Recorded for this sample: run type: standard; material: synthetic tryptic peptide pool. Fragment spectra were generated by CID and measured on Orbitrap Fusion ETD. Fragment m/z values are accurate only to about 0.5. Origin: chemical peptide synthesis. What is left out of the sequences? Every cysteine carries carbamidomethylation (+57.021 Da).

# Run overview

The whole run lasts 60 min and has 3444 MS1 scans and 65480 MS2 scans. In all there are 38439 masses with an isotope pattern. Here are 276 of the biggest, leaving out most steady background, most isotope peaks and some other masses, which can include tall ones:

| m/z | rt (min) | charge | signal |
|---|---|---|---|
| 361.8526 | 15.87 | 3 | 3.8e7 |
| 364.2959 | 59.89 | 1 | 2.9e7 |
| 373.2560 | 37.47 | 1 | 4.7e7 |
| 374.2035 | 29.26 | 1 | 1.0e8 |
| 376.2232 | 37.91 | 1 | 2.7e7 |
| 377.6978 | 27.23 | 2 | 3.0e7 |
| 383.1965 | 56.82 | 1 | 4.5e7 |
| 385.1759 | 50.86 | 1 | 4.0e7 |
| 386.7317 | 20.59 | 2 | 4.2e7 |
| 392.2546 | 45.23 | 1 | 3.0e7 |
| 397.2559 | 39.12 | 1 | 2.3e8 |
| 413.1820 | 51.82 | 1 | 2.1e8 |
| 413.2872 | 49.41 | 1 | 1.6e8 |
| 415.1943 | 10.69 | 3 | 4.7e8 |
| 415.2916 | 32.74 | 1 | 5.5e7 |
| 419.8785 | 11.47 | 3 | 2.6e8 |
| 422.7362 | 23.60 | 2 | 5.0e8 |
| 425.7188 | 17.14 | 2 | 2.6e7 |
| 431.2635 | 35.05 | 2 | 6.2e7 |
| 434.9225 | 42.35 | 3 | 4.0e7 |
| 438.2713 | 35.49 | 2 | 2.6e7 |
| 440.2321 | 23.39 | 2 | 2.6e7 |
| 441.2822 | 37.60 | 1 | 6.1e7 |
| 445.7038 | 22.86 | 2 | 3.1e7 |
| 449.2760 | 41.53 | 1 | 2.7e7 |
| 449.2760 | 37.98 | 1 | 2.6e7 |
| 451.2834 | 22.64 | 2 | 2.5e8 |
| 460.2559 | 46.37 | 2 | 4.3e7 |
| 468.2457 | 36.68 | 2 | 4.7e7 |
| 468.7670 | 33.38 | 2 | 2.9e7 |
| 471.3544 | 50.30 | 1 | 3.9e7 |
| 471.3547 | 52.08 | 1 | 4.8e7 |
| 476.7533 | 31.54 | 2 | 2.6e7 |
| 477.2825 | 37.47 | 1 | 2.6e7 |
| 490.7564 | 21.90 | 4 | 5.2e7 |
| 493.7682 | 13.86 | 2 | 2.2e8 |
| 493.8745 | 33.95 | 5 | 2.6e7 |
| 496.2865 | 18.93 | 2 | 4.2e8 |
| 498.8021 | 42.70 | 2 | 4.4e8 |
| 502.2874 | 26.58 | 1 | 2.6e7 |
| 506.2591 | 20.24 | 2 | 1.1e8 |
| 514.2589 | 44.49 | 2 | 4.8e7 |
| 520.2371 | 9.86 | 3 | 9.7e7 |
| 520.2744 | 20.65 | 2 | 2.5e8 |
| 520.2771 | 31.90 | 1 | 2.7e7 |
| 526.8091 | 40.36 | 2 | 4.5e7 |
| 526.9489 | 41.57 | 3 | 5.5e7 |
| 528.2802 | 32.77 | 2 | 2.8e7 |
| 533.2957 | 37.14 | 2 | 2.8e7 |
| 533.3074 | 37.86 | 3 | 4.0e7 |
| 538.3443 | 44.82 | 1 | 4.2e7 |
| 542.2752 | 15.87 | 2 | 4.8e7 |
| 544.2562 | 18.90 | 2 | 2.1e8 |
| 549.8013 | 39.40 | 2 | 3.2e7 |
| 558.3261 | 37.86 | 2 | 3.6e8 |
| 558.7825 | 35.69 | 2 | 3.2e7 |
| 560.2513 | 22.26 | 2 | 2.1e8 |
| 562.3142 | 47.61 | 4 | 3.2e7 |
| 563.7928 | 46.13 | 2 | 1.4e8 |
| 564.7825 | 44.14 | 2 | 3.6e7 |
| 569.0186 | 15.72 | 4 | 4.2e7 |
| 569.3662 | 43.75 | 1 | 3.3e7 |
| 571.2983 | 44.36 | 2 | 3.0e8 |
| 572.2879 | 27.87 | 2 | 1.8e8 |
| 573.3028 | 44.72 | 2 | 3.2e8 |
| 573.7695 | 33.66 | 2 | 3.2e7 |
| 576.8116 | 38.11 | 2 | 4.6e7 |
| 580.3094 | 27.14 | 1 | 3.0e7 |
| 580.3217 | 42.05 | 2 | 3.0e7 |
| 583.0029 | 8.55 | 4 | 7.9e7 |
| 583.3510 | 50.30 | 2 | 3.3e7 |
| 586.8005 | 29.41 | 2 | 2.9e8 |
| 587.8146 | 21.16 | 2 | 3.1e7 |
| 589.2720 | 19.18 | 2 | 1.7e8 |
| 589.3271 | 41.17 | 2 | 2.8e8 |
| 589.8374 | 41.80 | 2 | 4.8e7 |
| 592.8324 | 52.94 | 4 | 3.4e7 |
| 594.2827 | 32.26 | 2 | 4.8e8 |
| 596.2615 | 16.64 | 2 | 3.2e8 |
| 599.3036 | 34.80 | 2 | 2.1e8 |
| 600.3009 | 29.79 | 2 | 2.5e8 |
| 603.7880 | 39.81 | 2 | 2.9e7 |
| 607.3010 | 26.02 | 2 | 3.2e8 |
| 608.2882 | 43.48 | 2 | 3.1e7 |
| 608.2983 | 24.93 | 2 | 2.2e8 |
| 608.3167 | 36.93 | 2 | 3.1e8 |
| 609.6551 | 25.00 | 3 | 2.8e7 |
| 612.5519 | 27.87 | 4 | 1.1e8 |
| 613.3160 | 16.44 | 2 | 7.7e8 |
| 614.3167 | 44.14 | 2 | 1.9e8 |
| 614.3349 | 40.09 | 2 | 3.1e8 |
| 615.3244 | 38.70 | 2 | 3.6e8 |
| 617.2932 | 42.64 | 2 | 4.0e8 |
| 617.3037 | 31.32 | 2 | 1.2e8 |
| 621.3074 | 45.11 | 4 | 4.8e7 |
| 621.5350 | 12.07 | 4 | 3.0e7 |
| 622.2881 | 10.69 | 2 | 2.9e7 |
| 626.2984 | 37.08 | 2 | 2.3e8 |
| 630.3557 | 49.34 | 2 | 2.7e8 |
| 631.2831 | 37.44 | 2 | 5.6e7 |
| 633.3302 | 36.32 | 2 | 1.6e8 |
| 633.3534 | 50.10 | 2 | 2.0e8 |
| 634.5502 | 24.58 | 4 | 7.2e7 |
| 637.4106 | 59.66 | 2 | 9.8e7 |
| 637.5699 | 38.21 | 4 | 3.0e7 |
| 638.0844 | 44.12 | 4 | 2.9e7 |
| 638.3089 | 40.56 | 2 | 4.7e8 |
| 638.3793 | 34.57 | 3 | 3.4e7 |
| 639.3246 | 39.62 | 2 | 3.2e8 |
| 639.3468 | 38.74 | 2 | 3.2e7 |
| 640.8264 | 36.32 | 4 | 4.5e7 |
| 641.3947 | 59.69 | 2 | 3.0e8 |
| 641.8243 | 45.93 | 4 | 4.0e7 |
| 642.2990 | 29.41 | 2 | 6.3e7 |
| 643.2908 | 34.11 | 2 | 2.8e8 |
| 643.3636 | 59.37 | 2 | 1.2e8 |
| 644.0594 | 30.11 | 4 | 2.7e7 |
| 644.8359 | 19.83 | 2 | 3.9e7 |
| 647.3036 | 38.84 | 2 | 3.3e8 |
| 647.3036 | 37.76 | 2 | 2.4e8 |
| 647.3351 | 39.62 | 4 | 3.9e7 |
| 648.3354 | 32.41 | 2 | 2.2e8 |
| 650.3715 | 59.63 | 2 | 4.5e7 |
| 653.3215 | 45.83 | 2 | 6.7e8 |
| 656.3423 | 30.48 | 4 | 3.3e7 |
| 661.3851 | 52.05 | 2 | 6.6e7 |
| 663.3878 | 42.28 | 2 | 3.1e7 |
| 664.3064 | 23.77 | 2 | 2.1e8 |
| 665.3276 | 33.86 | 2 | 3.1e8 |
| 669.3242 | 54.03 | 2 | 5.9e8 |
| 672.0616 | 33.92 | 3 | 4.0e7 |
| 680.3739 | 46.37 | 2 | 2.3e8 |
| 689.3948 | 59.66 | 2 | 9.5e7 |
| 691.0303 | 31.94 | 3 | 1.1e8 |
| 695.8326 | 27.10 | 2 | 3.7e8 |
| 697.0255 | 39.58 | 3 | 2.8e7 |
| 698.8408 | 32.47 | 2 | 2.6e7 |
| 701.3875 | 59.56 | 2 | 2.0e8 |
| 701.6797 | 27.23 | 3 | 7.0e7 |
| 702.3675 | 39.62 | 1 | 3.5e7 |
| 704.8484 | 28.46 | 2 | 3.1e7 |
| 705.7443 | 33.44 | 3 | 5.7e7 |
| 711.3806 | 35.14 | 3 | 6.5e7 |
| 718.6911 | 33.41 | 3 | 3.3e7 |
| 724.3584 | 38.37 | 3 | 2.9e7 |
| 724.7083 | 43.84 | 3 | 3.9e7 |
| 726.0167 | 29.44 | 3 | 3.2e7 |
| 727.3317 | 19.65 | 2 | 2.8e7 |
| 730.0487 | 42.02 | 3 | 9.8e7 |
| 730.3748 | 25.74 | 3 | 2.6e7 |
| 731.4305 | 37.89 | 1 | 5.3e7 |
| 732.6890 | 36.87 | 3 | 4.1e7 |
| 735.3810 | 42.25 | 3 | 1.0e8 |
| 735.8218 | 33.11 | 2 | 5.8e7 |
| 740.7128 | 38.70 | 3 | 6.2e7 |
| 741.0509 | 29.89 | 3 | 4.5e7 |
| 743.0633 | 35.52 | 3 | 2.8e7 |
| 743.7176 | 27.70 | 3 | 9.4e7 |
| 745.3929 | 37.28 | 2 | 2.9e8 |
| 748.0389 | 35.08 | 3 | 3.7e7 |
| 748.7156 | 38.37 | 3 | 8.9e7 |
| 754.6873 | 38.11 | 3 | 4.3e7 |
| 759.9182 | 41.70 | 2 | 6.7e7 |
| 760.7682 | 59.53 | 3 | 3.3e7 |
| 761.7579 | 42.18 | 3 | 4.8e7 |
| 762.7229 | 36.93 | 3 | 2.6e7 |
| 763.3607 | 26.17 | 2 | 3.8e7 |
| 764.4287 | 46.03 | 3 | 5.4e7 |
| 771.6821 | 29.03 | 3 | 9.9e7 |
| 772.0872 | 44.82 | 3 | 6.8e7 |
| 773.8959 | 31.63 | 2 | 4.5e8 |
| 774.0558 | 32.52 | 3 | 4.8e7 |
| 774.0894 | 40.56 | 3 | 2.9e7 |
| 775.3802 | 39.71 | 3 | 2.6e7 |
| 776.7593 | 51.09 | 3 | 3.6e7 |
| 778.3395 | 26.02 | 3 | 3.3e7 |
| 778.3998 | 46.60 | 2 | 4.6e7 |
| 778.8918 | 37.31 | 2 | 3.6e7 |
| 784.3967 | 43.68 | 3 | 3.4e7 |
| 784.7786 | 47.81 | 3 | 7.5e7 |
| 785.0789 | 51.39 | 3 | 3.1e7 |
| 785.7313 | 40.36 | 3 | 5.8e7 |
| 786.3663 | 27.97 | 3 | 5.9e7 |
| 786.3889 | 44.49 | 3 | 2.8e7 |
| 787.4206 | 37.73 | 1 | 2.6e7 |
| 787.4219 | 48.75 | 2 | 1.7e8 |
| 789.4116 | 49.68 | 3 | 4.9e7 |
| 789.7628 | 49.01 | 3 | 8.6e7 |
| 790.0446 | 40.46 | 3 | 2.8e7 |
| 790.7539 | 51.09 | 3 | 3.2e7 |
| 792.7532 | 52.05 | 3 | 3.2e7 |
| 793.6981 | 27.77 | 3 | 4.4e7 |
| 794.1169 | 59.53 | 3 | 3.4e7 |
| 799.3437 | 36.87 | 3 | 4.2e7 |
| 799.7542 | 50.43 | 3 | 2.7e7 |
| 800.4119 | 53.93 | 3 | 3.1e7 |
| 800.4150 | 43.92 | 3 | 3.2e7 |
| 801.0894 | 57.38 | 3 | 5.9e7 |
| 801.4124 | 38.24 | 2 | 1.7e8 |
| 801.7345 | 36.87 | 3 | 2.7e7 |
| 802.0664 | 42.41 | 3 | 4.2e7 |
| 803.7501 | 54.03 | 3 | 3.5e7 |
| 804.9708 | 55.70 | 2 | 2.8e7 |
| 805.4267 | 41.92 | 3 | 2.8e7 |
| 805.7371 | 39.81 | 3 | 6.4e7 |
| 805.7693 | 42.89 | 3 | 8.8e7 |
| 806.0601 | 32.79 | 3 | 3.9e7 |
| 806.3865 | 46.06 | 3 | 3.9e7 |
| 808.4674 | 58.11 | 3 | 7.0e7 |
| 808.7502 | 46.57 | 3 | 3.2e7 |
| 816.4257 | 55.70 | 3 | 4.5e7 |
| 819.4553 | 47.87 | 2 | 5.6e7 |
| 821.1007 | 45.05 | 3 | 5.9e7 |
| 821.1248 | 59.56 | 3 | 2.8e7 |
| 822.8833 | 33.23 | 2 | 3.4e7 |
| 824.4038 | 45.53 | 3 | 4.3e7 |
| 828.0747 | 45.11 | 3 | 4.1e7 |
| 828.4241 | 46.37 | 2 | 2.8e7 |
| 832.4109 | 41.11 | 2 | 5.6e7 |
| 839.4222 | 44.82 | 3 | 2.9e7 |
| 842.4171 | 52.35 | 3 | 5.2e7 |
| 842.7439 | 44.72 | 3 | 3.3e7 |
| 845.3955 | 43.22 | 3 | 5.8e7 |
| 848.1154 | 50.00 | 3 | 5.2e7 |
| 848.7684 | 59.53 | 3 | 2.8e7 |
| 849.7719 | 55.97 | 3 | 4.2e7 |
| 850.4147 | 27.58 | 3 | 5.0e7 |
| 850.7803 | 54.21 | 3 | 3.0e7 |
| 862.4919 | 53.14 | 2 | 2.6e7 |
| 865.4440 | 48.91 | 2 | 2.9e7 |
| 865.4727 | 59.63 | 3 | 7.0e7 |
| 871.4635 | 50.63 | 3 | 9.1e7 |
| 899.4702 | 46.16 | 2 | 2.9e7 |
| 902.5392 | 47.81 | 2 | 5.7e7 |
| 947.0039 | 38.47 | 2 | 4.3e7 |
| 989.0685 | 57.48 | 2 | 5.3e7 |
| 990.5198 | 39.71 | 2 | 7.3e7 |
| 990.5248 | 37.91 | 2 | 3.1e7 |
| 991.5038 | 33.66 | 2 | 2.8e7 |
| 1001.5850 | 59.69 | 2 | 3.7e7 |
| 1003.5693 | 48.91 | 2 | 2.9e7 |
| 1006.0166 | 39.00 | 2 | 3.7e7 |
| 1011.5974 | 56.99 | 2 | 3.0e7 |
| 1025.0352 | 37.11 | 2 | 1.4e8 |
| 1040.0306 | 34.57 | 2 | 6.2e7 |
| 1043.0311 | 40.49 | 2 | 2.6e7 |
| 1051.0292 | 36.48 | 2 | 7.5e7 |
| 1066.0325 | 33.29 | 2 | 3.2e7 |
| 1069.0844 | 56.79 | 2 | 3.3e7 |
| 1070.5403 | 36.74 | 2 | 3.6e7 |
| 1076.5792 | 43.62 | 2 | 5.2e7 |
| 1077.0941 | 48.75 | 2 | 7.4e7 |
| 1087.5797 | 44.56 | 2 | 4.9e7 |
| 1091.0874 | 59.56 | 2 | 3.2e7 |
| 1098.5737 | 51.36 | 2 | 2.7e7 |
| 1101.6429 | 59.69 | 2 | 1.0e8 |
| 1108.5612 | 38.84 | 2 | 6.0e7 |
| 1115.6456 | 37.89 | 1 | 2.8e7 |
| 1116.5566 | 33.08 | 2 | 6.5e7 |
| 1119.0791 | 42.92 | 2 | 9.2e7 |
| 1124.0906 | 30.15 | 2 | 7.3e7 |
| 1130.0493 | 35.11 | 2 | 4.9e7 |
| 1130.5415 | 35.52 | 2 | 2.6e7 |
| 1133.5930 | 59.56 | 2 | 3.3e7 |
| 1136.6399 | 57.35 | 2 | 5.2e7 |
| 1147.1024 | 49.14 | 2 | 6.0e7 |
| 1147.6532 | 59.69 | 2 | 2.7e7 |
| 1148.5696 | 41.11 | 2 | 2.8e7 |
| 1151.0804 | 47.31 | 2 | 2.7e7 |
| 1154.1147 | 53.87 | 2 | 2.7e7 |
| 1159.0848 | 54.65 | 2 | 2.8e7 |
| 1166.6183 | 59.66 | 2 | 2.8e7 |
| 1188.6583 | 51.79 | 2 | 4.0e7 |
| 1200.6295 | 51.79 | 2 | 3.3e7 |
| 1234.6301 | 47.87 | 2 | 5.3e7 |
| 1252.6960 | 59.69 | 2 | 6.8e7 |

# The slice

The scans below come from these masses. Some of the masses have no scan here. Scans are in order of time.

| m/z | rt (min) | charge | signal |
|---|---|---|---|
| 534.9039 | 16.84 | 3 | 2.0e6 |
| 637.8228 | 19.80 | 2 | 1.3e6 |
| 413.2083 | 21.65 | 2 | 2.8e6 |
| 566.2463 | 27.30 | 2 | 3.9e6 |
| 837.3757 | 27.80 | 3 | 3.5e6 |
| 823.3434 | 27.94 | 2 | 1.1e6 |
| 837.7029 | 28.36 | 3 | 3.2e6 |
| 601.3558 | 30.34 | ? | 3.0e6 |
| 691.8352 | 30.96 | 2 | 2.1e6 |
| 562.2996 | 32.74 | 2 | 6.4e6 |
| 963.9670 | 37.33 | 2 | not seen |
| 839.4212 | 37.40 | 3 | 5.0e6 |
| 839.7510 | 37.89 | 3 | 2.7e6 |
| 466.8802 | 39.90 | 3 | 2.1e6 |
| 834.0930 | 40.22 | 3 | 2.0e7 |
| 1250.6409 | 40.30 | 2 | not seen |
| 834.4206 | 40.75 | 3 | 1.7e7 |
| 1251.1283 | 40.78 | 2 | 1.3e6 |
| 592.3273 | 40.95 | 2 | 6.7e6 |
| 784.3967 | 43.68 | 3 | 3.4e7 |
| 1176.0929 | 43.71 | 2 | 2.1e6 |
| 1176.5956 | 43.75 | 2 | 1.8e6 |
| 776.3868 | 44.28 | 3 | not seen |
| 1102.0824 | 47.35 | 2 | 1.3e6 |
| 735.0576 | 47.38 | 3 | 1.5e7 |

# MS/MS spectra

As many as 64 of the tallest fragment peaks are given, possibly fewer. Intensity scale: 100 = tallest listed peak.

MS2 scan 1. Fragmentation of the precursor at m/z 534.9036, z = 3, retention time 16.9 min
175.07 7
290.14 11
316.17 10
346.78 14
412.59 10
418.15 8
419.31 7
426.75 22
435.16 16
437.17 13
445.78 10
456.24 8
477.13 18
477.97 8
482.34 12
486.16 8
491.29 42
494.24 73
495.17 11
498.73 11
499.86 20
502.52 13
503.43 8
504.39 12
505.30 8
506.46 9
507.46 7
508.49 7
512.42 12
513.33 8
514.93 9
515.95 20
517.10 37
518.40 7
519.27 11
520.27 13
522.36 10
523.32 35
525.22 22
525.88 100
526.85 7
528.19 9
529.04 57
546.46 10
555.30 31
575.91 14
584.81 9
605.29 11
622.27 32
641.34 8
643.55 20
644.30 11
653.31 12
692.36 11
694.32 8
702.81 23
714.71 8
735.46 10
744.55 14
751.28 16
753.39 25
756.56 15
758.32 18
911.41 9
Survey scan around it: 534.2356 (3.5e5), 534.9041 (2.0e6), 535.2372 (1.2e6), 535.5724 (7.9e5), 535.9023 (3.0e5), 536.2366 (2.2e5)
Ranking:
* PTVHQECEQGFDR (0.99)
Ion assignments: 175.07 -> y1; 290.14 -> y2; 437.17 -> y3; 494.24 -> y4; 622.27 -> y5; 751.28 -> y6; 911.41 -> y7; 456.24 -> y7^2; 584.81 -> y9^2; 653.31 -> y10^2; 702.81 -> y11^2; 753.39 -> y12^2; 435.16 -> b4; 692.36 -> b6; 346.78 -> b6^2; 426.75 -> b7^2; 491.29 -> b8^2; 555.30 -> b9^2; 714.71 -> b12^2; 482.34 -> b8-18^2; 529.04 -> precursor-18^3; 495.17 -> y4+i

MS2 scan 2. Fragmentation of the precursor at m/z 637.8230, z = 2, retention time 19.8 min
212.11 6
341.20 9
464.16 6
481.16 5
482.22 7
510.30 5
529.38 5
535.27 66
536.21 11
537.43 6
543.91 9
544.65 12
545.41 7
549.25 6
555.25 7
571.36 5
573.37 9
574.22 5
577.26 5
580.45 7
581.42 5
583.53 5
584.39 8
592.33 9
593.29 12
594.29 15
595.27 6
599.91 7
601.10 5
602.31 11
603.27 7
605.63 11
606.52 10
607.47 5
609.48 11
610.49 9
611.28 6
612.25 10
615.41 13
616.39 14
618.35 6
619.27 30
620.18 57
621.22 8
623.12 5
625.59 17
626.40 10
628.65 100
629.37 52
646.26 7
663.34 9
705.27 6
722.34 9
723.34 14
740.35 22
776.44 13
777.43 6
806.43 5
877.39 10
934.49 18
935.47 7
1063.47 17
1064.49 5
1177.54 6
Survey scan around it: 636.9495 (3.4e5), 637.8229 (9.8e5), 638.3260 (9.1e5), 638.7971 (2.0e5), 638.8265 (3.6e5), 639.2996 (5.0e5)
Ranking:
* PNEGTLQPYQK (0.99)
Ion assignments: 535.27 -> y4; 663.34 -> y5; 776.44 -> y6; 877.39 -> y7; 934.49 -> y8; 1063.47 -> y9; 1177.54 -> y10; 212.11 -> b2; 341.20 -> b3; 612.25 -> b6; 740.35 -> b7; 646.26 -> y5-17; 481.16 -> b5-18; 482.22 -> b5-17; 594.29 -> b6-18; 722.34 -> b7-18; 723.34 -> b7-17; 628.65 -> precursor-18^2; 536.21 -> y4+i; 777.43 -> y6+i; 935.47 -> y8+i; 1064.49 -> y9+i

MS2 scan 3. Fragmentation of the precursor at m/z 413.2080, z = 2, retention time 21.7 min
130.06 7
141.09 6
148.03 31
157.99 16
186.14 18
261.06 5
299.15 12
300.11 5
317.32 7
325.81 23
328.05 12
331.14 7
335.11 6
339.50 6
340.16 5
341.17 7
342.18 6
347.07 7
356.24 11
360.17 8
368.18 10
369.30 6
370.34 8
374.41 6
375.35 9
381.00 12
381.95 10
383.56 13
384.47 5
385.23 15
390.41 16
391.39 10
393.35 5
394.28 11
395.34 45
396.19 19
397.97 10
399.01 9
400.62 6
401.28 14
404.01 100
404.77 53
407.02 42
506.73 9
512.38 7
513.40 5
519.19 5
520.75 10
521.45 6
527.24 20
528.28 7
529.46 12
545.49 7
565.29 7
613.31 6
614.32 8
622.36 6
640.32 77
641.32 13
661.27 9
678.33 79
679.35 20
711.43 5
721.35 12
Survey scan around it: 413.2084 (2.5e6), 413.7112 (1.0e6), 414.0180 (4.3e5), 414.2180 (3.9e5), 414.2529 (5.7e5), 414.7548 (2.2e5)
Ranking:
* NAIHELE (0.98)
Ion assignments: 148.03 -> y1; 261.06 -> y2; 527.24 -> y4; 640.32 -> y5; 711.43 -> y6; 356.24 -> y6^2; 186.14 -> b2; 299.15 -> b3; 565.29 -> b5; 678.33 -> b6; 130.06 -> y1-18; 622.36 -> y5-18; 661.27 -> b6-17; 157.99 -> a2; 404.01 -> precursor-18^2; 528.28 -> y4+i; 641.32 -> y5+i; 679.35 -> b6+i

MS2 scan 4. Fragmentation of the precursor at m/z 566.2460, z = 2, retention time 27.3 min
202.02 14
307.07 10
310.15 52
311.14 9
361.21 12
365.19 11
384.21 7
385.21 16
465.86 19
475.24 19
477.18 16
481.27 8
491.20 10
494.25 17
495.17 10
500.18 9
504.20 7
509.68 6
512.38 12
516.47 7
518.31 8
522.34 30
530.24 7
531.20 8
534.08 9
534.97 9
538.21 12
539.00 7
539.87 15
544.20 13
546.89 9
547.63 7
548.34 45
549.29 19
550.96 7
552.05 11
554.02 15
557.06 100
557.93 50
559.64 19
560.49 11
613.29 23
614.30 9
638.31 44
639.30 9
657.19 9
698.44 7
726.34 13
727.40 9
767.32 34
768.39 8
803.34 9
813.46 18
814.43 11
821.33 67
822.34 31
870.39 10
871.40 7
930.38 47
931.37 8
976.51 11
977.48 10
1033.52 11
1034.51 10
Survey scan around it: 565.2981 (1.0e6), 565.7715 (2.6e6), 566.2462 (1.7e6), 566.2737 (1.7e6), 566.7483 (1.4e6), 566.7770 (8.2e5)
Ranking:
* SNYEYNWR (0.99)
Ion assignments: 361.21 -> y2; 475.24 -> y3; 638.31 -> y4; 767.32 -> y5; 384.21 -> y5^2; 930.38 -> y6; 465.86 -> y6^2; 202.02 -> b2; 365.19 -> b3; 494.25 -> b4; 657.19 -> b5; 477.18 -> b4-17; 557.06 -> precursor-18^2; 639.30 -> y4+i; 768.39 -> y5+i; 931.37 -> y6+i

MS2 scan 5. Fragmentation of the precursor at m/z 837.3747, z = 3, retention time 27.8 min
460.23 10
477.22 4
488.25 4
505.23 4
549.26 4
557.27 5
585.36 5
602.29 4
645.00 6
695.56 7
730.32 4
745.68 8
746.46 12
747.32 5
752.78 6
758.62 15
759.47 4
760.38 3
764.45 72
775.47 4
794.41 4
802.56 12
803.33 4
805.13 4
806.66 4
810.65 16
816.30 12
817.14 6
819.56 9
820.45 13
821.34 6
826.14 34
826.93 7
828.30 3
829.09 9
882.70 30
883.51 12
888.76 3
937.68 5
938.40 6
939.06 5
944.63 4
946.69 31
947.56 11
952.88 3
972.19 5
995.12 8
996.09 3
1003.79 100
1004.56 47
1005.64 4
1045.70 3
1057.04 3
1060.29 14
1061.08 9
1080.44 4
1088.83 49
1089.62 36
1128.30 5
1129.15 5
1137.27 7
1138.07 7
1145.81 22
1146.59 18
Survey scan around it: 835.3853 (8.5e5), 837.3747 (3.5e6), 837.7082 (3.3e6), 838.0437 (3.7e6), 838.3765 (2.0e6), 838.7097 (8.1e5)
Ranking:
* GYNGLNQCLTTTQSKM(ox)FQCDK (0.99)
Ion assignments: 645.00 -> y10^2; 745.68 -> y12^2; 802.56 -> y13^2; 882.70 -> y14^2; 946.69 -> y15^2; 1003.79 -> y16^2; 1060.29 -> y17^2; 1088.83 -> y18^2; 1145.81 -> y19^2; 764.45 -> y19^3; 505.23 -> b5; 488.25 -> b5-17; 602.29 -> b6-17; 730.32 -> b7-17

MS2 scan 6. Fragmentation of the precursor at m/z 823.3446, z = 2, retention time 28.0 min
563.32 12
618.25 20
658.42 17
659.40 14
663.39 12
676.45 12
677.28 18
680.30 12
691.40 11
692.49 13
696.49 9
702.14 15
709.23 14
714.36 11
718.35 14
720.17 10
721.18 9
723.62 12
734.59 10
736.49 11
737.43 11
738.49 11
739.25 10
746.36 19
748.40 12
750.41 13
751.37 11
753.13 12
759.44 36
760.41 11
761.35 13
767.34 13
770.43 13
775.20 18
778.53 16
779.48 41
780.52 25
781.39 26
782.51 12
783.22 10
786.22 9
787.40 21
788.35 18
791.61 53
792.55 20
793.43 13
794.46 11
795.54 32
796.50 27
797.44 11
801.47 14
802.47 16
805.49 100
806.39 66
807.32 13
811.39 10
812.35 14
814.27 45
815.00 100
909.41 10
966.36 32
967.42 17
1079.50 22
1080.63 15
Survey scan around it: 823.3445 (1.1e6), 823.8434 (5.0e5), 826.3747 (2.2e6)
Ranking:
* YMNSALGQYSSAGHC (0.99)
Ion assignments: 618.25 -> y6; 781.39 -> y7; 909.41 -> y8; 966.36 -> y9; 1079.50 -> y10; 680.30 -> b6; 663.39 -> b6-17; 814.27 -> precursor-18^2; 782.51 -> y7+i; 967.42 -> y9+i; 1080.63 -> y10+i

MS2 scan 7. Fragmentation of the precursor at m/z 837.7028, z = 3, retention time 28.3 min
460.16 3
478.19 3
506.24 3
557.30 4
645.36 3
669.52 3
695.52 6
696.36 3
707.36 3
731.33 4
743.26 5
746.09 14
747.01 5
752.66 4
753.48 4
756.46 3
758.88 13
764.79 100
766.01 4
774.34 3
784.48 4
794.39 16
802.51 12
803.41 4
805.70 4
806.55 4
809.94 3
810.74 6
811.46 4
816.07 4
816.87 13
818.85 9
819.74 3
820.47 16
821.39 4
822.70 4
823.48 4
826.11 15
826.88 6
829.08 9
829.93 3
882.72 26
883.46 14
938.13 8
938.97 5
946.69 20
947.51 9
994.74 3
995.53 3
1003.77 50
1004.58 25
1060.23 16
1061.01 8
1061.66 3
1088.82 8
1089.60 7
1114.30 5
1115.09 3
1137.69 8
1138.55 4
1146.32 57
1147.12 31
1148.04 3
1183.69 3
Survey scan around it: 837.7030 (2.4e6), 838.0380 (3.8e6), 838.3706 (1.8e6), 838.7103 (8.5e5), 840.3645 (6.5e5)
Against scan 5, this peptide measures about 0.98 Da heavier. The peaks in common include scan 5's y12^2, y13^2, y14^2, y15^2, y16^2, y17^2 and y19^3.
Ranking:
* GYN(deam)GLNQCLTTTQSKM(ox)FQCDK (0.55)
* GYNGLN(deam)QCLTTTQSKM(ox)FQCDK (0.05)
* GYNGLNQCLTTTQ(deam)SKM(ox)FQCDK (0.05)
* GYNGLNQCLTTTQSKM(ox)FQ(deam)CDK (0.05)
* none of these (0.30)
Ion assignments (top candidate): 695.52 -> y11^2; 746.09 -> y12^2; 802.51 -> y13^2; 882.72 -> y14^2; 946.69 -> y15^2; 1003.77 -> y16^2; 1060.23 -> y17^2; 1146.32 -> y19^2; 764.79 -> y19^3; 818.85 -> y20^3; 506.24 -> b5; 731.33 -> b7-17

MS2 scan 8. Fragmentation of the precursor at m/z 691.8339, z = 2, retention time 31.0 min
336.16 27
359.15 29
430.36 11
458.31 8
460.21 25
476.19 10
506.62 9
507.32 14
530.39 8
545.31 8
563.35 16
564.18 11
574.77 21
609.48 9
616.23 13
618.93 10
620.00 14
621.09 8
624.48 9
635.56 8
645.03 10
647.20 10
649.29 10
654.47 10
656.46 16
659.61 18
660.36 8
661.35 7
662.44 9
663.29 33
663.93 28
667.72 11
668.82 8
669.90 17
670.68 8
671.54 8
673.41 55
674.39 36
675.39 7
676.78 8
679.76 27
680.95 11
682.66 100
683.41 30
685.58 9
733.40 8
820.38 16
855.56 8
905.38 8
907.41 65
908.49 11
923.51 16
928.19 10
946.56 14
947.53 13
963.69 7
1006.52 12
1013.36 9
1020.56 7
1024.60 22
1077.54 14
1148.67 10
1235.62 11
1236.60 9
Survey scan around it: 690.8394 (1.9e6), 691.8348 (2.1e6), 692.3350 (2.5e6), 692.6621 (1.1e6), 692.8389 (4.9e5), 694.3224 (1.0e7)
Ranking:
* FSAGLSSCITPDK (0.99)
Ion assignments: 359.15 -> y3; 460.21 -> y4; 733.40 -> y6; 820.38 -> y7; 907.41 -> y8; 1020.56 -> y9; 1077.54 -> y10; 1148.67 -> y11; 574.77 -> y11^2; 1235.62 -> y12; 476.19 -> b5; 563.35 -> b6; 923.51 -> b9; 1024.60 -> b10; 458.31 -> b5-18; 545.31 -> b6-18; 905.38 -> b9-18; 1006.52 -> b10-18; 682.66 -> precursor-18^2; 908.49 -> y8+i

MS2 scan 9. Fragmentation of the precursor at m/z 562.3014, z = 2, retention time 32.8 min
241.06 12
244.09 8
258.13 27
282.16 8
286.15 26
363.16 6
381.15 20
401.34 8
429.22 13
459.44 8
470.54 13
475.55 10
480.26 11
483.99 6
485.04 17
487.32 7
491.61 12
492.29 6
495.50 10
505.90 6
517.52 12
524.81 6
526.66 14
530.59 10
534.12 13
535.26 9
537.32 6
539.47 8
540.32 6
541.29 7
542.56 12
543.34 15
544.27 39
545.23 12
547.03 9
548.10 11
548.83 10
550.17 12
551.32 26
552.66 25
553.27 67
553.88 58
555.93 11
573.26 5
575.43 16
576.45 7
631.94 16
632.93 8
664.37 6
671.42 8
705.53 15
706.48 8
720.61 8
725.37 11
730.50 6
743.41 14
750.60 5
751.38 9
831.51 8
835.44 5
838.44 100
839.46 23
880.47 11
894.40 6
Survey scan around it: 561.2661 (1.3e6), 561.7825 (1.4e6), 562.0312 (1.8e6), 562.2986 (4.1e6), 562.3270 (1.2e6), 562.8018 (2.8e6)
Ranking:
* WVSSLAVHPAG (0.99)
Ion assignments: 244.09 -> y3; 381.15 -> y4; 480.26 -> y5; 551.32 -> y6; 664.37 -> y7; 751.38 -> y8; 838.44 -> y9; 286.15 -> b2; 573.26 -> b5; 743.41 -> b7; 880.47 -> b8; 524.81 -> b10^2; 363.16 -> y4-18; 725.37 -> b7-18; 258.13 -> a2; 553.27 -> precursor-18^2; 839.46 -> y9+i

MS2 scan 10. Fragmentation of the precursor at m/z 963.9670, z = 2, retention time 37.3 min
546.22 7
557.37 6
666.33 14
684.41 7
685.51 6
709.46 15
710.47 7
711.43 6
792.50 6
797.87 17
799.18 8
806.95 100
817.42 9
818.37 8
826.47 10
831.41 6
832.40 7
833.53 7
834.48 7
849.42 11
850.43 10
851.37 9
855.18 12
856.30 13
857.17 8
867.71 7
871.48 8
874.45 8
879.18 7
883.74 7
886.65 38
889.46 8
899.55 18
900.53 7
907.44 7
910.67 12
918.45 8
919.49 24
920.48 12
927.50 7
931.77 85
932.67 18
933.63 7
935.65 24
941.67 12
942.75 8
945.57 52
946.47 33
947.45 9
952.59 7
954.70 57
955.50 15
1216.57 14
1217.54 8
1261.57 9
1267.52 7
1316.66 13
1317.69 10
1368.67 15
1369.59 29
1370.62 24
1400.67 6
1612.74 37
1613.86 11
Ranking:
* SGAVPDALDQSGYGPLHTAA (0.99)
Ion assignments: 666.33 -> y7; 886.65 -> y9; 1216.57 -> y12; 1400.67 -> y14; 1612.74 -> y16; 806.95 -> y16^2; 826.47 -> b9; 1261.57 -> b13; 919.49 -> b19^2; 797.87 -> y16-18^2; 954.70 -> precursor-18^2; 1217.54 -> y12+i; 1613.86 -> y16+i

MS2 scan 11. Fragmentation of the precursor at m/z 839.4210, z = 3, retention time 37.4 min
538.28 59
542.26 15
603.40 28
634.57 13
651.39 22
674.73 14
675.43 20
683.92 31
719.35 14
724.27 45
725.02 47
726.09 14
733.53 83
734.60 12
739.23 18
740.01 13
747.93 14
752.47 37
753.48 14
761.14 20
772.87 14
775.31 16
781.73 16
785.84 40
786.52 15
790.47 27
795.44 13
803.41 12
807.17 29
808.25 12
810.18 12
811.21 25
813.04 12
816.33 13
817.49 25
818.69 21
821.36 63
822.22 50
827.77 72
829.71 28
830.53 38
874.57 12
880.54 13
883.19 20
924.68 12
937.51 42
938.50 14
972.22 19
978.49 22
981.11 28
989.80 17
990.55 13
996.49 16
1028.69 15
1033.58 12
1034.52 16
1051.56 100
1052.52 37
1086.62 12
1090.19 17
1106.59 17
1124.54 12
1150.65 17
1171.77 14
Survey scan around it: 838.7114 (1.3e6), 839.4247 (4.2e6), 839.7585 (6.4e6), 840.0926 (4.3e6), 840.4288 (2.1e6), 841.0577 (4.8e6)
Ranking:
* EM(ox)AIGDHILQQNVNGQTISLYR (0.99)
Ion assignments: 538.28 -> y4; 651.39 -> y5; 752.47 -> y6; 880.54 -> y7; 937.51 -> y8; 1051.56 -> y9; 1150.65 -> y10; 761.14 -> y13^2; 817.49 -> y14^2; 1028.69 -> y18^2; 996.49 -> b9; 1124.54 -> b10; 683.92 -> b12^2; 733.53 -> b13^2; 790.47 -> b14^2; 883.19 -> b16^2; 1090.19 -> b20^2; 1171.77 -> b21^2; 1034.52 -> y9-17; 978.49 -> b9-18; 1033.58 -> b19^2 or y9-18; 753.48 -> y6+i; 938.50 -> y8+i; 1052.52 -> y9+i

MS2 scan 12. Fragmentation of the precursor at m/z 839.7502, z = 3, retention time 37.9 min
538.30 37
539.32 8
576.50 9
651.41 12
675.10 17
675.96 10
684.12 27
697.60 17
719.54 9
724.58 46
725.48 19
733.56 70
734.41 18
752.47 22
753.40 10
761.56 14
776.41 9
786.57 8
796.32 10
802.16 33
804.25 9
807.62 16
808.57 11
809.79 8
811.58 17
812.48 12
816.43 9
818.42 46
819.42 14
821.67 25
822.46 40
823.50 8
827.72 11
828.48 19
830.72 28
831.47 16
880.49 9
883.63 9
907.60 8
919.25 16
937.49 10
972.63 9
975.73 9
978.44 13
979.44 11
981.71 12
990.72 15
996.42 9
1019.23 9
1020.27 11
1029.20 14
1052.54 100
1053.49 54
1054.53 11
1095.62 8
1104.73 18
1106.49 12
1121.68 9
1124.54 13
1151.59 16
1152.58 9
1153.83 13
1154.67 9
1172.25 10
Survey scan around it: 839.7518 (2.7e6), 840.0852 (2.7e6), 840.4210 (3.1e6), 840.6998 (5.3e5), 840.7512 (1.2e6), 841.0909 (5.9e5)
Against scan 11, this peptide measures about 0.99 Da heavier. Shared peaks include scan 11's b13^2, b21^2, y4, y5, y6, y7, y8 and y13^2.
Ranking:
* EM(ox)AIGDHILQQNVN(deam)GQTISLYR (0.99)
Ion assignments: 538.30 -> y4; 651.41 -> y5; 752.47 -> y6; 880.49 -> y7; 937.49 -> y8; 1052.54 -> y9; 1151.59 -> y10; 697.60 -> y12^2; 761.56 -> y13^2; 818.42 -> y14^2; 1029.20 -> y18^2; 996.42 -> b9; 1124.54 -> b10; 684.12 -> b12^2; 733.56 -> b13^2; 990.72 -> b18^2; 1172.25 -> b21^2; 978.44 -> b9-18; 1106.49 -> b10-18; 539.32 -> y4+i; 753.40 -> y6+i; 979.44 -> b9-18+i; 1053.49 -> y9+i; 1152.58 -> y10+i

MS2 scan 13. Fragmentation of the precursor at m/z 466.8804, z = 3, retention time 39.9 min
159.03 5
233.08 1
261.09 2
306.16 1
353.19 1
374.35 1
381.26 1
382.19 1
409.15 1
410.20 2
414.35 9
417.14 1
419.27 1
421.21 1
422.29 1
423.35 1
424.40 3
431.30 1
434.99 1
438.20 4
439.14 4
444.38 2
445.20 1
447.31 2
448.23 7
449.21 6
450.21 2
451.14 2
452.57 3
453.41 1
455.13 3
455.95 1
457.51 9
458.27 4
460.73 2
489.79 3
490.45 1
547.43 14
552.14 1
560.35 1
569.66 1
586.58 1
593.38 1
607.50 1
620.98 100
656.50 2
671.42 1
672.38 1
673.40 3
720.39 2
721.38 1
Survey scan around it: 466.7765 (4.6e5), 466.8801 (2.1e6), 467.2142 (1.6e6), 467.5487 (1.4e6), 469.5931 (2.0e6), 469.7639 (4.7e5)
Ranking:
* SAFDMSHGFFPR (0.99)
Ion assignments: 424.40 -> y7^2; 489.79 -> y8^2; 547.43 -> y9^2; 620.98 -> y10^2; 414.35 -> y10^3; 656.50 -> y11^2; 159.03 -> b2

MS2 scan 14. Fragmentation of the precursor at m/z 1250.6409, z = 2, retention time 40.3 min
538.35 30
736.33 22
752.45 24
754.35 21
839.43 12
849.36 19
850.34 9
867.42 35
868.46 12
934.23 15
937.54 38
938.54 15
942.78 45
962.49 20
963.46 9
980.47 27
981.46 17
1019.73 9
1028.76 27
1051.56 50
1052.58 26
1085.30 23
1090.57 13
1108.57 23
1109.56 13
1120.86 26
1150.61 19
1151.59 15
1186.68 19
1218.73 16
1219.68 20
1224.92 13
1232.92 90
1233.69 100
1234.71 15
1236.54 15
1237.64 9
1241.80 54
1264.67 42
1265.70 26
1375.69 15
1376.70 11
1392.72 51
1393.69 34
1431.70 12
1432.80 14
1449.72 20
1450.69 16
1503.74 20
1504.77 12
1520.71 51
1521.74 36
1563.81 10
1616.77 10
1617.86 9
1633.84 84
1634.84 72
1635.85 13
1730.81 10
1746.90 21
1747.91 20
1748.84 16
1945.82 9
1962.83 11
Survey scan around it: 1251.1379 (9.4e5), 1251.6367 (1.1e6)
Relative to scan 11, this peptide measures about 15.97 Da lighter. Shared peaks include scan 11's y4, y6, y8, y9, y10 and y18^2. Moved by the same mass: scan 11's b9 to 980.47, b10 to 1108.57.
Ranking:
* EMAIGDHILQQNVNGQTISLYR (0.99)
Ion assignments: 538.35 -> y4; 752.45 -> y6; 937.54 -> y8; 1051.56 -> y9; 1150.61 -> y10; 1264.67 -> y11; 1392.72 -> y12; 1520.71 -> y13; 1633.84 -> y14; 1746.90 -> y15; 942.78 -> y16^2; 1028.76 -> y18^2; 1085.30 -> y19^2; 1120.86 -> y20^2; 754.35 -> b7; 867.42 -> b8; 980.47 -> b9; 1108.57 -> b10; 1236.54 -> b11; 1449.72 -> b13; 1563.81 -> b14; 1375.69 -> y12-17; 1503.74 -> y13-17; 1019.73 -> y18-18^2; 736.33 -> b7-18; 849.36 -> b8-18; 962.49 -> b9-18; 1090.57 -> b10-18; 1219.68 -> b11-17; 1431.70 -> b13-18; 1730.81 -> b16-18; 839.43 -> a8; 1241.80 -> precursor-18^2; 850.34 -> b8-18+i; 868.46 -> b8+i; 938.54 -> y8+i; 963.46 -> b9-18+i; 981.46 -> b9+i; 1052.58 -> y9+i; 1109.56 -> b10+i; 1151.59 -> y10+i; 1237.64 -> b11+i; 1265.70 -> y11+i; 1376.70 -> y12-17+i; 1393.69 -> y12+i; 1450.69 -> b13+i; 1504.77 -> y13-17+i; 1521.74 -> y13+i; 1634.84 -> y14+i; 1747.91 -> y15+i

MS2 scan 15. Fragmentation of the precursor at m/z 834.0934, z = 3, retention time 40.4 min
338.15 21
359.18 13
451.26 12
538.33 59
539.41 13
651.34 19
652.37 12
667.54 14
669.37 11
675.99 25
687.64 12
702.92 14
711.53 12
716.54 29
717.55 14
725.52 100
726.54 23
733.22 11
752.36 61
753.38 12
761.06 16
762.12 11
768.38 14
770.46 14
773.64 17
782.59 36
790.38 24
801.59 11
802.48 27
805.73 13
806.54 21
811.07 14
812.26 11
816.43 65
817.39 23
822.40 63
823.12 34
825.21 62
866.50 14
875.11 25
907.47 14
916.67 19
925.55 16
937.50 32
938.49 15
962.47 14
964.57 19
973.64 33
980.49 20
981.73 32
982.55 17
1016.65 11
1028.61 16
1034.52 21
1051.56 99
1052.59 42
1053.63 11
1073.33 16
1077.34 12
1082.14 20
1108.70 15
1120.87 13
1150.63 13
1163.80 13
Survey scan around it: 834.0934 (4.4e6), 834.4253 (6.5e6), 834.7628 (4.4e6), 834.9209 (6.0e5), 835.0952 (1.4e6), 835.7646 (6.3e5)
Same neutral mass as scan 14, at another charge and at about the same time. The peaks in common include scan 14's b9, y4, y6, y8, y9, y10, y18^2 and y20^2.
Ranking:
* EMAIGDHILQQNVNGQTISLYR (0.99)
Ion assignments: 338.15 -> y2; 451.26 -> y3; 538.33 -> y4; 651.34 -> y5; 752.36 -> y6; 937.50 -> y8; 1051.56 -> y9; 1150.63 -> y10; 761.06 -> y13^2; 1028.61 -> y18^2; 1120.87 -> y20^2; 980.49 -> b9; 675.99 -> b12^2; 725.52 -> b13^2; 782.59 -> b14^2; 811.07 -> b15^2; 875.11 -> b16^2; 925.55 -> b17^2; 981.73 -> b18^2; 1082.14 -> b20^2; 1163.80 -> b21^2; 1034.52 -> y9-17; 962.47 -> b9-18; 716.54 -> b13-18^2; 1016.65 -> b19-18^2; 539.41 -> y4+i; 753.38 -> y6+i; 938.49 -> y8+i; 1052.59 -> y9+i

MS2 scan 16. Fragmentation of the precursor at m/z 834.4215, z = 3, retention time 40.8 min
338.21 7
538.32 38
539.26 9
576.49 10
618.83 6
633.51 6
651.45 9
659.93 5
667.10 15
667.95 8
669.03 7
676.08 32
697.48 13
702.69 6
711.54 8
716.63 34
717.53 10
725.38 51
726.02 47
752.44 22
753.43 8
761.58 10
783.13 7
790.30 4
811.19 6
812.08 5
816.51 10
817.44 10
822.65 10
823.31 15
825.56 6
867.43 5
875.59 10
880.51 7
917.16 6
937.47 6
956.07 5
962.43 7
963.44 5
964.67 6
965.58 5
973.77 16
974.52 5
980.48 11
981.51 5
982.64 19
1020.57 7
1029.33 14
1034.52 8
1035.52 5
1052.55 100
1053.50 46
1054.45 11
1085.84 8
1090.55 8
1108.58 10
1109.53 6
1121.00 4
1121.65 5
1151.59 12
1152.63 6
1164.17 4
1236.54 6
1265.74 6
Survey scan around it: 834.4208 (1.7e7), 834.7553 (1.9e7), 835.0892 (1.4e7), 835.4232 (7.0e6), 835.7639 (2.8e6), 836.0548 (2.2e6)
Against scan 14, this peptide measures about 0.98 Da heavier. Shared peaks include that scan's b8, b9, b10, b11, y4, y6, y8 and y20^2.
Ranking:
* EMAIGDHILQQNVN(deam)GQTISLYR (0.99)
Ion assignments: 338.21 -> y2; 538.32 -> y4; 651.45 -> y5; 752.44 -> y6; 880.51 -> y7; 937.47 -> y8; 1052.55 -> y9; 1151.59 -> y10; 576.49 -> y10^2; 1265.74 -> y11; 697.48 -> y12^2; 761.58 -> y13^2; 1029.33 -> y18^2; 1085.84 -> y19^2; 1121.00 -> y20^2; 867.43 -> b8; 980.48 -> b9; 1108.58 -> b10; 1236.54 -> b11; 618.83 -> b11^2; 676.08 -> b12^2; 725.38 -> b13^2; 783.13 -> b14^2; 875.59 -> b16^2; 982.64 -> b18^2; 1164.17 -> b21^2; 1034.52 -> y9-18; 962.43 -> b9-18; 1090.55 -> b10-18; 716.63 -> b13-18^2; 539.26 -> y4+i; 753.43 -> y6+i; 963.44 -> b9-18+i; 981.51 -> b9+i; 1053.50 -> y9+i; 1109.53 -> b10+i; 1152.63 -> y10+i

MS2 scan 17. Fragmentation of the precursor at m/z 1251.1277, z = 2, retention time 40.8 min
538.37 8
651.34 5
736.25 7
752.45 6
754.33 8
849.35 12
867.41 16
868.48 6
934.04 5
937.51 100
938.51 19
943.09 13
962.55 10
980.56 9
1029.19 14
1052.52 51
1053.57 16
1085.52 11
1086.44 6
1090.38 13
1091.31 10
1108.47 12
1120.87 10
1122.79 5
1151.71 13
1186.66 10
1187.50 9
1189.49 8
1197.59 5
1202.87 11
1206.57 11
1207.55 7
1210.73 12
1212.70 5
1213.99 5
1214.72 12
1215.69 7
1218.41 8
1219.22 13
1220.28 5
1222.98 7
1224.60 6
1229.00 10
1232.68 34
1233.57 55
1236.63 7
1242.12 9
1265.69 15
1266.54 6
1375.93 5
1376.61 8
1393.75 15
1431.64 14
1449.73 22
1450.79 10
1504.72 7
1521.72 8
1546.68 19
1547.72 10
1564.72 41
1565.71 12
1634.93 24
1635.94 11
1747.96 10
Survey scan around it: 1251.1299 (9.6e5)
The same neutral mass as scan 16, in a different charge state and at about the same time. Recurring here: scan 16's y5, y6, y8, y9, y10, y11, y18^2 and y19^2.
Ranking:
* EMAIGDHILQQNVN(deam)GQTISLYR (0.99)
Ion assignments: 538.37 -> y4; 651.34 -> y5; 752.45 -> y6; 937.51 -> y8; 1052.52 -> y9; 1151.71 -> y10; 1265.69 -> y11; 1393.75 -> y12; 1521.72 -> y13; 1634.93 -> y14; 1747.96 -> y15; 943.09 -> y16^2; 1029.19 -> y18^2; 1085.52 -> y19^2; 1186.66 -> y21^2; 754.33 -> b7; 867.41 -> b8; 980.56 -> b9; 1108.47 -> b10; 1236.63 -> b11; 1449.73 -> b13; 1564.72 -> b14; 1376.61 -> y12-17; 1504.72 -> y13-17; 934.04 -> y16-18^2; 736.25 -> b7-18; 849.35 -> b8-18; 962.55 -> b9-18; 1431.64 -> b13-18; 1546.68 -> b14-18; 1242.12 -> precursor-18^2; 868.48 -> b8+i; 938.51 -> y8+i; 1053.57 -> y9+i; 1266.54 -> y11+i; 1450.79 -> b13+i; 1565.71 -> b14+i; 1635.94 -> y14+i

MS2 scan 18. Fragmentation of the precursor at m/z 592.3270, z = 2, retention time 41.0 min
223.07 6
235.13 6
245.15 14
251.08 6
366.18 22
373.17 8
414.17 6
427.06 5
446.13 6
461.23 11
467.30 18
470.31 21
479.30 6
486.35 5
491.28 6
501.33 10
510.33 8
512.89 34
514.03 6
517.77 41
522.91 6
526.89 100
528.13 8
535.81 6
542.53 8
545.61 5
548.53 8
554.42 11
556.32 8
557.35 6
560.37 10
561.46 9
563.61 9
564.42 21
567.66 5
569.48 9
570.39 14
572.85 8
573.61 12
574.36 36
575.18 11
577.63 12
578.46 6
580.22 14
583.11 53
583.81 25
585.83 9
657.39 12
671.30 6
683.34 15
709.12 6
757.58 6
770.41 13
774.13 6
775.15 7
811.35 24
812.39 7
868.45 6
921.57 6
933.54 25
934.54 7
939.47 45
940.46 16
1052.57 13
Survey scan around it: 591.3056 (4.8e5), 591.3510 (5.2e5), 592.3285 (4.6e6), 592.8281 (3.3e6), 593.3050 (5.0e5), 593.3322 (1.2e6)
Ranking:
* SYYLRGAGALL (0.99)
Ion assignments: 245.15 -> y2; 373.17 -> y4; 501.33 -> y6; 657.39 -> y7; 770.41 -> y8; 933.54 -> y9; 467.30 -> y9^2; 251.08 -> b2; 414.17 -> b3; 683.34 -> b5; 811.35 -> b7; 868.45 -> b8; 939.47 -> b9; 470.31 -> b9^2; 1052.57 -> b10; 526.89 -> b10^2; 921.57 -> b9-18; 517.77 -> b10-18^2; 223.07 -> a2; 583.11 -> precursor-18^2; 812.39 -> b7+i; 934.54 -> y9+i; 940.46 -> b9+i

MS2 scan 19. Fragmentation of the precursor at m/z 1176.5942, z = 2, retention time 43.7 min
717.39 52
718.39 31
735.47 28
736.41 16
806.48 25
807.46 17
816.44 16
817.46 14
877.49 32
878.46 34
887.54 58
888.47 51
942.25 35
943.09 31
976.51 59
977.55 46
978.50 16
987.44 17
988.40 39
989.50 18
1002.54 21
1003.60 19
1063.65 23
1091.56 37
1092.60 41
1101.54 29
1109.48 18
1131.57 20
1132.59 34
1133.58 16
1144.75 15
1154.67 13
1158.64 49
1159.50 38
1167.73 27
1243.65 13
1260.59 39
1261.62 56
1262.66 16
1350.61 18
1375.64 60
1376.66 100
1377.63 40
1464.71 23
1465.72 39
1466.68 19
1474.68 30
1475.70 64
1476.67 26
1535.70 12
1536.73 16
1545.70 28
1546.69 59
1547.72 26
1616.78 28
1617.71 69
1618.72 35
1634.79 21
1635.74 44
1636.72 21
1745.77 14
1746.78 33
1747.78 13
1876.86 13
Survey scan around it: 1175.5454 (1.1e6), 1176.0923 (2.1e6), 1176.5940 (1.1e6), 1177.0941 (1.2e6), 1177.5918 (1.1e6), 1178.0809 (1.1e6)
Ranking:
* LLLEHEAAVDEEDAVGALTEAR selected as M+1 (0.99)
Ion assignments: 717.39 -> y7; 816.44 -> y8; 887.54 -> y9; 1002.54 -> y10; 1131.57 -> y11; 1260.59 -> y12; 1375.64 -> y13; 1474.68 -> y14; 1545.70 -> y15; 1616.78 -> y16; 1745.77 -> y17; 942.25 -> y18^2; 735.47 -> b6; 806.48 -> b7; 877.49 -> b8; 976.51 -> b9; 1091.56 -> b10; 1464.71 -> b13; 1535.70 -> b14; 1634.79 -> b15; 1243.65 -> y12-17; 718.39 -> y7+i; 736.41 -> b6+i; 977.55 -> b9+i

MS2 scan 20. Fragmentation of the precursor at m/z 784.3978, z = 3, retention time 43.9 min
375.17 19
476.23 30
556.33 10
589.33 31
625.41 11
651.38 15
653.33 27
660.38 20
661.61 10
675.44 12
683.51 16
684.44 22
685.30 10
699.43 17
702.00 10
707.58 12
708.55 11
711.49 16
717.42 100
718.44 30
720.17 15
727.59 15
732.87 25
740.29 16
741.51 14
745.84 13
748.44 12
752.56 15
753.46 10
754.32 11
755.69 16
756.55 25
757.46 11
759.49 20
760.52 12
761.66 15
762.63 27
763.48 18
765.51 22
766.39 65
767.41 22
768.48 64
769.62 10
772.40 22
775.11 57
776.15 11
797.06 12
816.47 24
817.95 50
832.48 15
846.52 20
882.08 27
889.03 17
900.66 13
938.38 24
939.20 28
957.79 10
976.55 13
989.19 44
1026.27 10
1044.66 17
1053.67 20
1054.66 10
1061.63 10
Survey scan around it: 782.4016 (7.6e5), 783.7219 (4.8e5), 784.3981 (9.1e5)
Ranking:
* LLLEHEAAVDEEDAVGALTEAR (0.90)
Ion assignments: 375.17 -> y3; 476.23 -> y4; 589.33 -> y5; 660.38 -> y6; 717.42 -> y7; 816.47 -> y8; 976.55 -> b9; 675.44 -> b12^2; 732.87 -> b13^2; 768.48 -> b14^2; 817.95 -> b15^2; 846.52 -> b16^2; 882.08 -> b17^2; 938.38 -> b18^2; 989.19 -> b19^2; 1053.67 -> b20^2; 699.43 -> y7-18; 718.44 -> y7+i

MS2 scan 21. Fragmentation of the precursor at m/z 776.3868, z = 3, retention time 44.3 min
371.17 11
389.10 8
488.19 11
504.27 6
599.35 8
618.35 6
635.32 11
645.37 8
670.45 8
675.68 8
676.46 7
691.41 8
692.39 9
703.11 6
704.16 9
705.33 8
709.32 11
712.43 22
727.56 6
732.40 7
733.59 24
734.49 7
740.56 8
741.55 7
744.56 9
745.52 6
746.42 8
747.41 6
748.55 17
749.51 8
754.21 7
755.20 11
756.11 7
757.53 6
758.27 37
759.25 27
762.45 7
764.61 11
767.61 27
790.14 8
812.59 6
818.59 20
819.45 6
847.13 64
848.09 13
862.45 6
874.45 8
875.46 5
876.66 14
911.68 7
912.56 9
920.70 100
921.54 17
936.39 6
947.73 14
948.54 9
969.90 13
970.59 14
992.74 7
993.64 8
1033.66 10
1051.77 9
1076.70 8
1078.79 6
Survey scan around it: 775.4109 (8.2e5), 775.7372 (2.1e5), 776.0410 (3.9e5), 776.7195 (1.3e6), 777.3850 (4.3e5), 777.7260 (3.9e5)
Ranking:
* DSWVFGGIDPQSGAAVVHETVR (0.90)
Ion assignments: 504.27 -> y4; 740.56 -> y6; 733.59 -> y14^2; 790.14 -> y15^2; 818.59 -> y16^2; 847.13 -> y17^2; 920.70 -> y18^2; 969.90 -> y19^2; 389.10 -> b3; 488.19 -> b4; 635.32 -> b5; 692.39 -> b6; 862.45 -> b8; 645.37 -> b12^2; 912.56 -> b18^2; 371.17 -> b3-18 or y6^2; 709.32 -> b14^2 or y20^3

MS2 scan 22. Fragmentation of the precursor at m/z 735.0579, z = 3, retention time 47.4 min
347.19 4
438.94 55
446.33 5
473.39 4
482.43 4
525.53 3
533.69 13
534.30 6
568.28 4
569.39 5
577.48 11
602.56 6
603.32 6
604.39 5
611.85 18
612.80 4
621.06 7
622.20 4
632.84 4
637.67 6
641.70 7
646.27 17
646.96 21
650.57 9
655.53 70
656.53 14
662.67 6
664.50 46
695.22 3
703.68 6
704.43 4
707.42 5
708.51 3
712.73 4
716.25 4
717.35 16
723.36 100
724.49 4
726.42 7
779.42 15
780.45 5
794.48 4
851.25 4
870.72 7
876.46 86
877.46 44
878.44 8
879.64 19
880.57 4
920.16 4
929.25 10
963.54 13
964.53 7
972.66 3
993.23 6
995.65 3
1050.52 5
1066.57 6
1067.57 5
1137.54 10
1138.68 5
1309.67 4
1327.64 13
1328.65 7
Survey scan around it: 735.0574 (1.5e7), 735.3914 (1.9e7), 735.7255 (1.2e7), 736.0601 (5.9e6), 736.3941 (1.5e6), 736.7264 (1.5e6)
Ranking:
* FAQVGLEHLASSSPPAFGFLK (0.99)
Ion assignments: 779.42 -> y7; 876.46 -> y8; 438.94 -> y8^2; 963.54 -> y9; 1050.52 -> y10; 1137.54 -> y11; 569.39 -> y11^2; 794.48 -> y15^2; 879.64 -> y17^2; 929.25 -> y18^2; 993.23 -> y19^2; 347.19 -> b3; 995.65 -> b9; 1066.57 -> b10; 533.69 -> b10^2; 577.48 -> b11^2; 1327.64 -> b13; 664.50 -> b13^2; 972.66 -> b19^2; 611.85 -> b12-18^2; 1309.67 -> b13-18; 655.53 -> b13-18^2; 717.35 -> a7; 780.45 -> y7+i; 877.46 -> y8+i; 964.53 -> y9+i; 1067.57 -> b10+i; 1138.68 -> y11+i; 1328.65 -> b13+i

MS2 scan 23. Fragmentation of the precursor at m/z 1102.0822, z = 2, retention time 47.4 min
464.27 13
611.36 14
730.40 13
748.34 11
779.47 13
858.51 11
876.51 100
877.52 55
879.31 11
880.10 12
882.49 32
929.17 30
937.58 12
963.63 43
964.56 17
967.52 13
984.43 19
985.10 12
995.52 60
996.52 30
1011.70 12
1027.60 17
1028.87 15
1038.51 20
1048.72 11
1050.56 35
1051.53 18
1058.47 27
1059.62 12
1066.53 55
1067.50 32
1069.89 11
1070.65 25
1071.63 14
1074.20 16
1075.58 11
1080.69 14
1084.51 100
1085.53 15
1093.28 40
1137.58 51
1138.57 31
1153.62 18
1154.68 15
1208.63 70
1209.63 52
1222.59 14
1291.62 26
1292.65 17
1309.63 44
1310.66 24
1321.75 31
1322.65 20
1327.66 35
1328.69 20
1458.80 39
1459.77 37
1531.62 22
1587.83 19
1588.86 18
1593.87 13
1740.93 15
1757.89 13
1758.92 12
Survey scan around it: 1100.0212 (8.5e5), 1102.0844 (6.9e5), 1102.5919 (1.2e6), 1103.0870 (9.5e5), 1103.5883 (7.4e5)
The same neutral mass as scan 22, at another charge and at about the same time. Recurring here: scan 22's b10, b13, y7, y8, y9, y10, y11 and y18^2.
Ranking:
* FAQVGLEHLASSSPPAFGFLK (0.99)
Ion assignments: 464.27 -> y4; 611.36 -> y5; 779.47 -> y7; 876.51 -> y8; 963.63 -> y9; 1050.56 -> y10; 1137.58 -> y11; 1208.63 -> y12; 1321.75 -> y13; 1458.80 -> y14; 1587.83 -> y15; 1757.89 -> y17; 929.17 -> y18^2; 882.49 -> b8; 995.52 -> b9; 1066.53 -> b10; 1153.62 -> b11; 1327.66 -> b13; 858.51 -> y8-18; 1740.93 -> y17-17; 1222.59 -> b12-18; 1309.63 -> b13-18; 967.52 -> a9; 1093.28 -> precursor-18^2; 877.52 -> y8+i; 964.56 -> y9+i; 996.52 -> b9+i; 1051.53 -> y10+i; 1067.50 -> b10+i; 1138.57 -> y11+i; 1154.68 -> b11+i; 1209.63 -> y12+i; 1322.65 -> y13+i; 1328.69 -> b13+i; 1459.77 -> y14+i; 1588.86 -> y15+i; 1758.92 -> y17+i

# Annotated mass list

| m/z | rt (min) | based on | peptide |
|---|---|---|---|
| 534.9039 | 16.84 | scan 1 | PTVHQECEQGFDR |
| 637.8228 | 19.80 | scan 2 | PNEGTLQPYQK |
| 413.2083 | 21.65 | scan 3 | NAIHELE |
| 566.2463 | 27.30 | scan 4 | SNYEYNWR |
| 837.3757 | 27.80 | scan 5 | GYNGLNQCLTTTQSKM(ox)FQCDK |
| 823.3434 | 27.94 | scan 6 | YMNSALGQYSSAGHC |
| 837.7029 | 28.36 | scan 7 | GYN(deam)GLNQCLTTTQSKM(ox)FQCDK (uncertain) |
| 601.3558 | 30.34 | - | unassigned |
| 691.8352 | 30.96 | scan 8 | FSAGLSSCITPDK |
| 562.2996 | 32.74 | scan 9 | WVSSLAVHPAG |
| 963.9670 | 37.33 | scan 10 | SGAVPDALDQSGYGPLHTAA |
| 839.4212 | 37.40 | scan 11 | EM(ox)AIGDHILQQNVNGQTISLYR |
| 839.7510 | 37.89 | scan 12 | EM(ox)AIGDHILQQNVN(deam)GQTISLYR |
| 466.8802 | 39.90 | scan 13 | SAFDMSHGFFPR |
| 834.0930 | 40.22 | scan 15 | EMAIGDHILQQNVNGQTISLYR |
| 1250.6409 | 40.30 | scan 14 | EMAIGDHILQQNVNGQTISLYR |
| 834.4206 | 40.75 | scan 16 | EMAIGDHILQQNVN(deam)GQTISLYR |
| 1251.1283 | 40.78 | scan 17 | EMAIGDHILQQNVN(deam)GQTISLYR |
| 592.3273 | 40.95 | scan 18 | SYYLRGAGALL |
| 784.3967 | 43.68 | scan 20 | LLLEHEAAVDEEDAVGALTEAR |
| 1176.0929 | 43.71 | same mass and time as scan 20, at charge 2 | LLLEHEAAVDEEDAVGALTEAR |
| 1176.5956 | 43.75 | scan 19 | LLLEHEAAVDEEDAVGALTEAR selected as M+1 |
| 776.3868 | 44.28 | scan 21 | DSWVFGGIDPQSGAAVVHETVR |
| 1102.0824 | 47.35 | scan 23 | FAQVGLEHLASSSPPAFGFLK |
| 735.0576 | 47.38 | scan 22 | FAQVGLEHLASSSPPAFGFLK |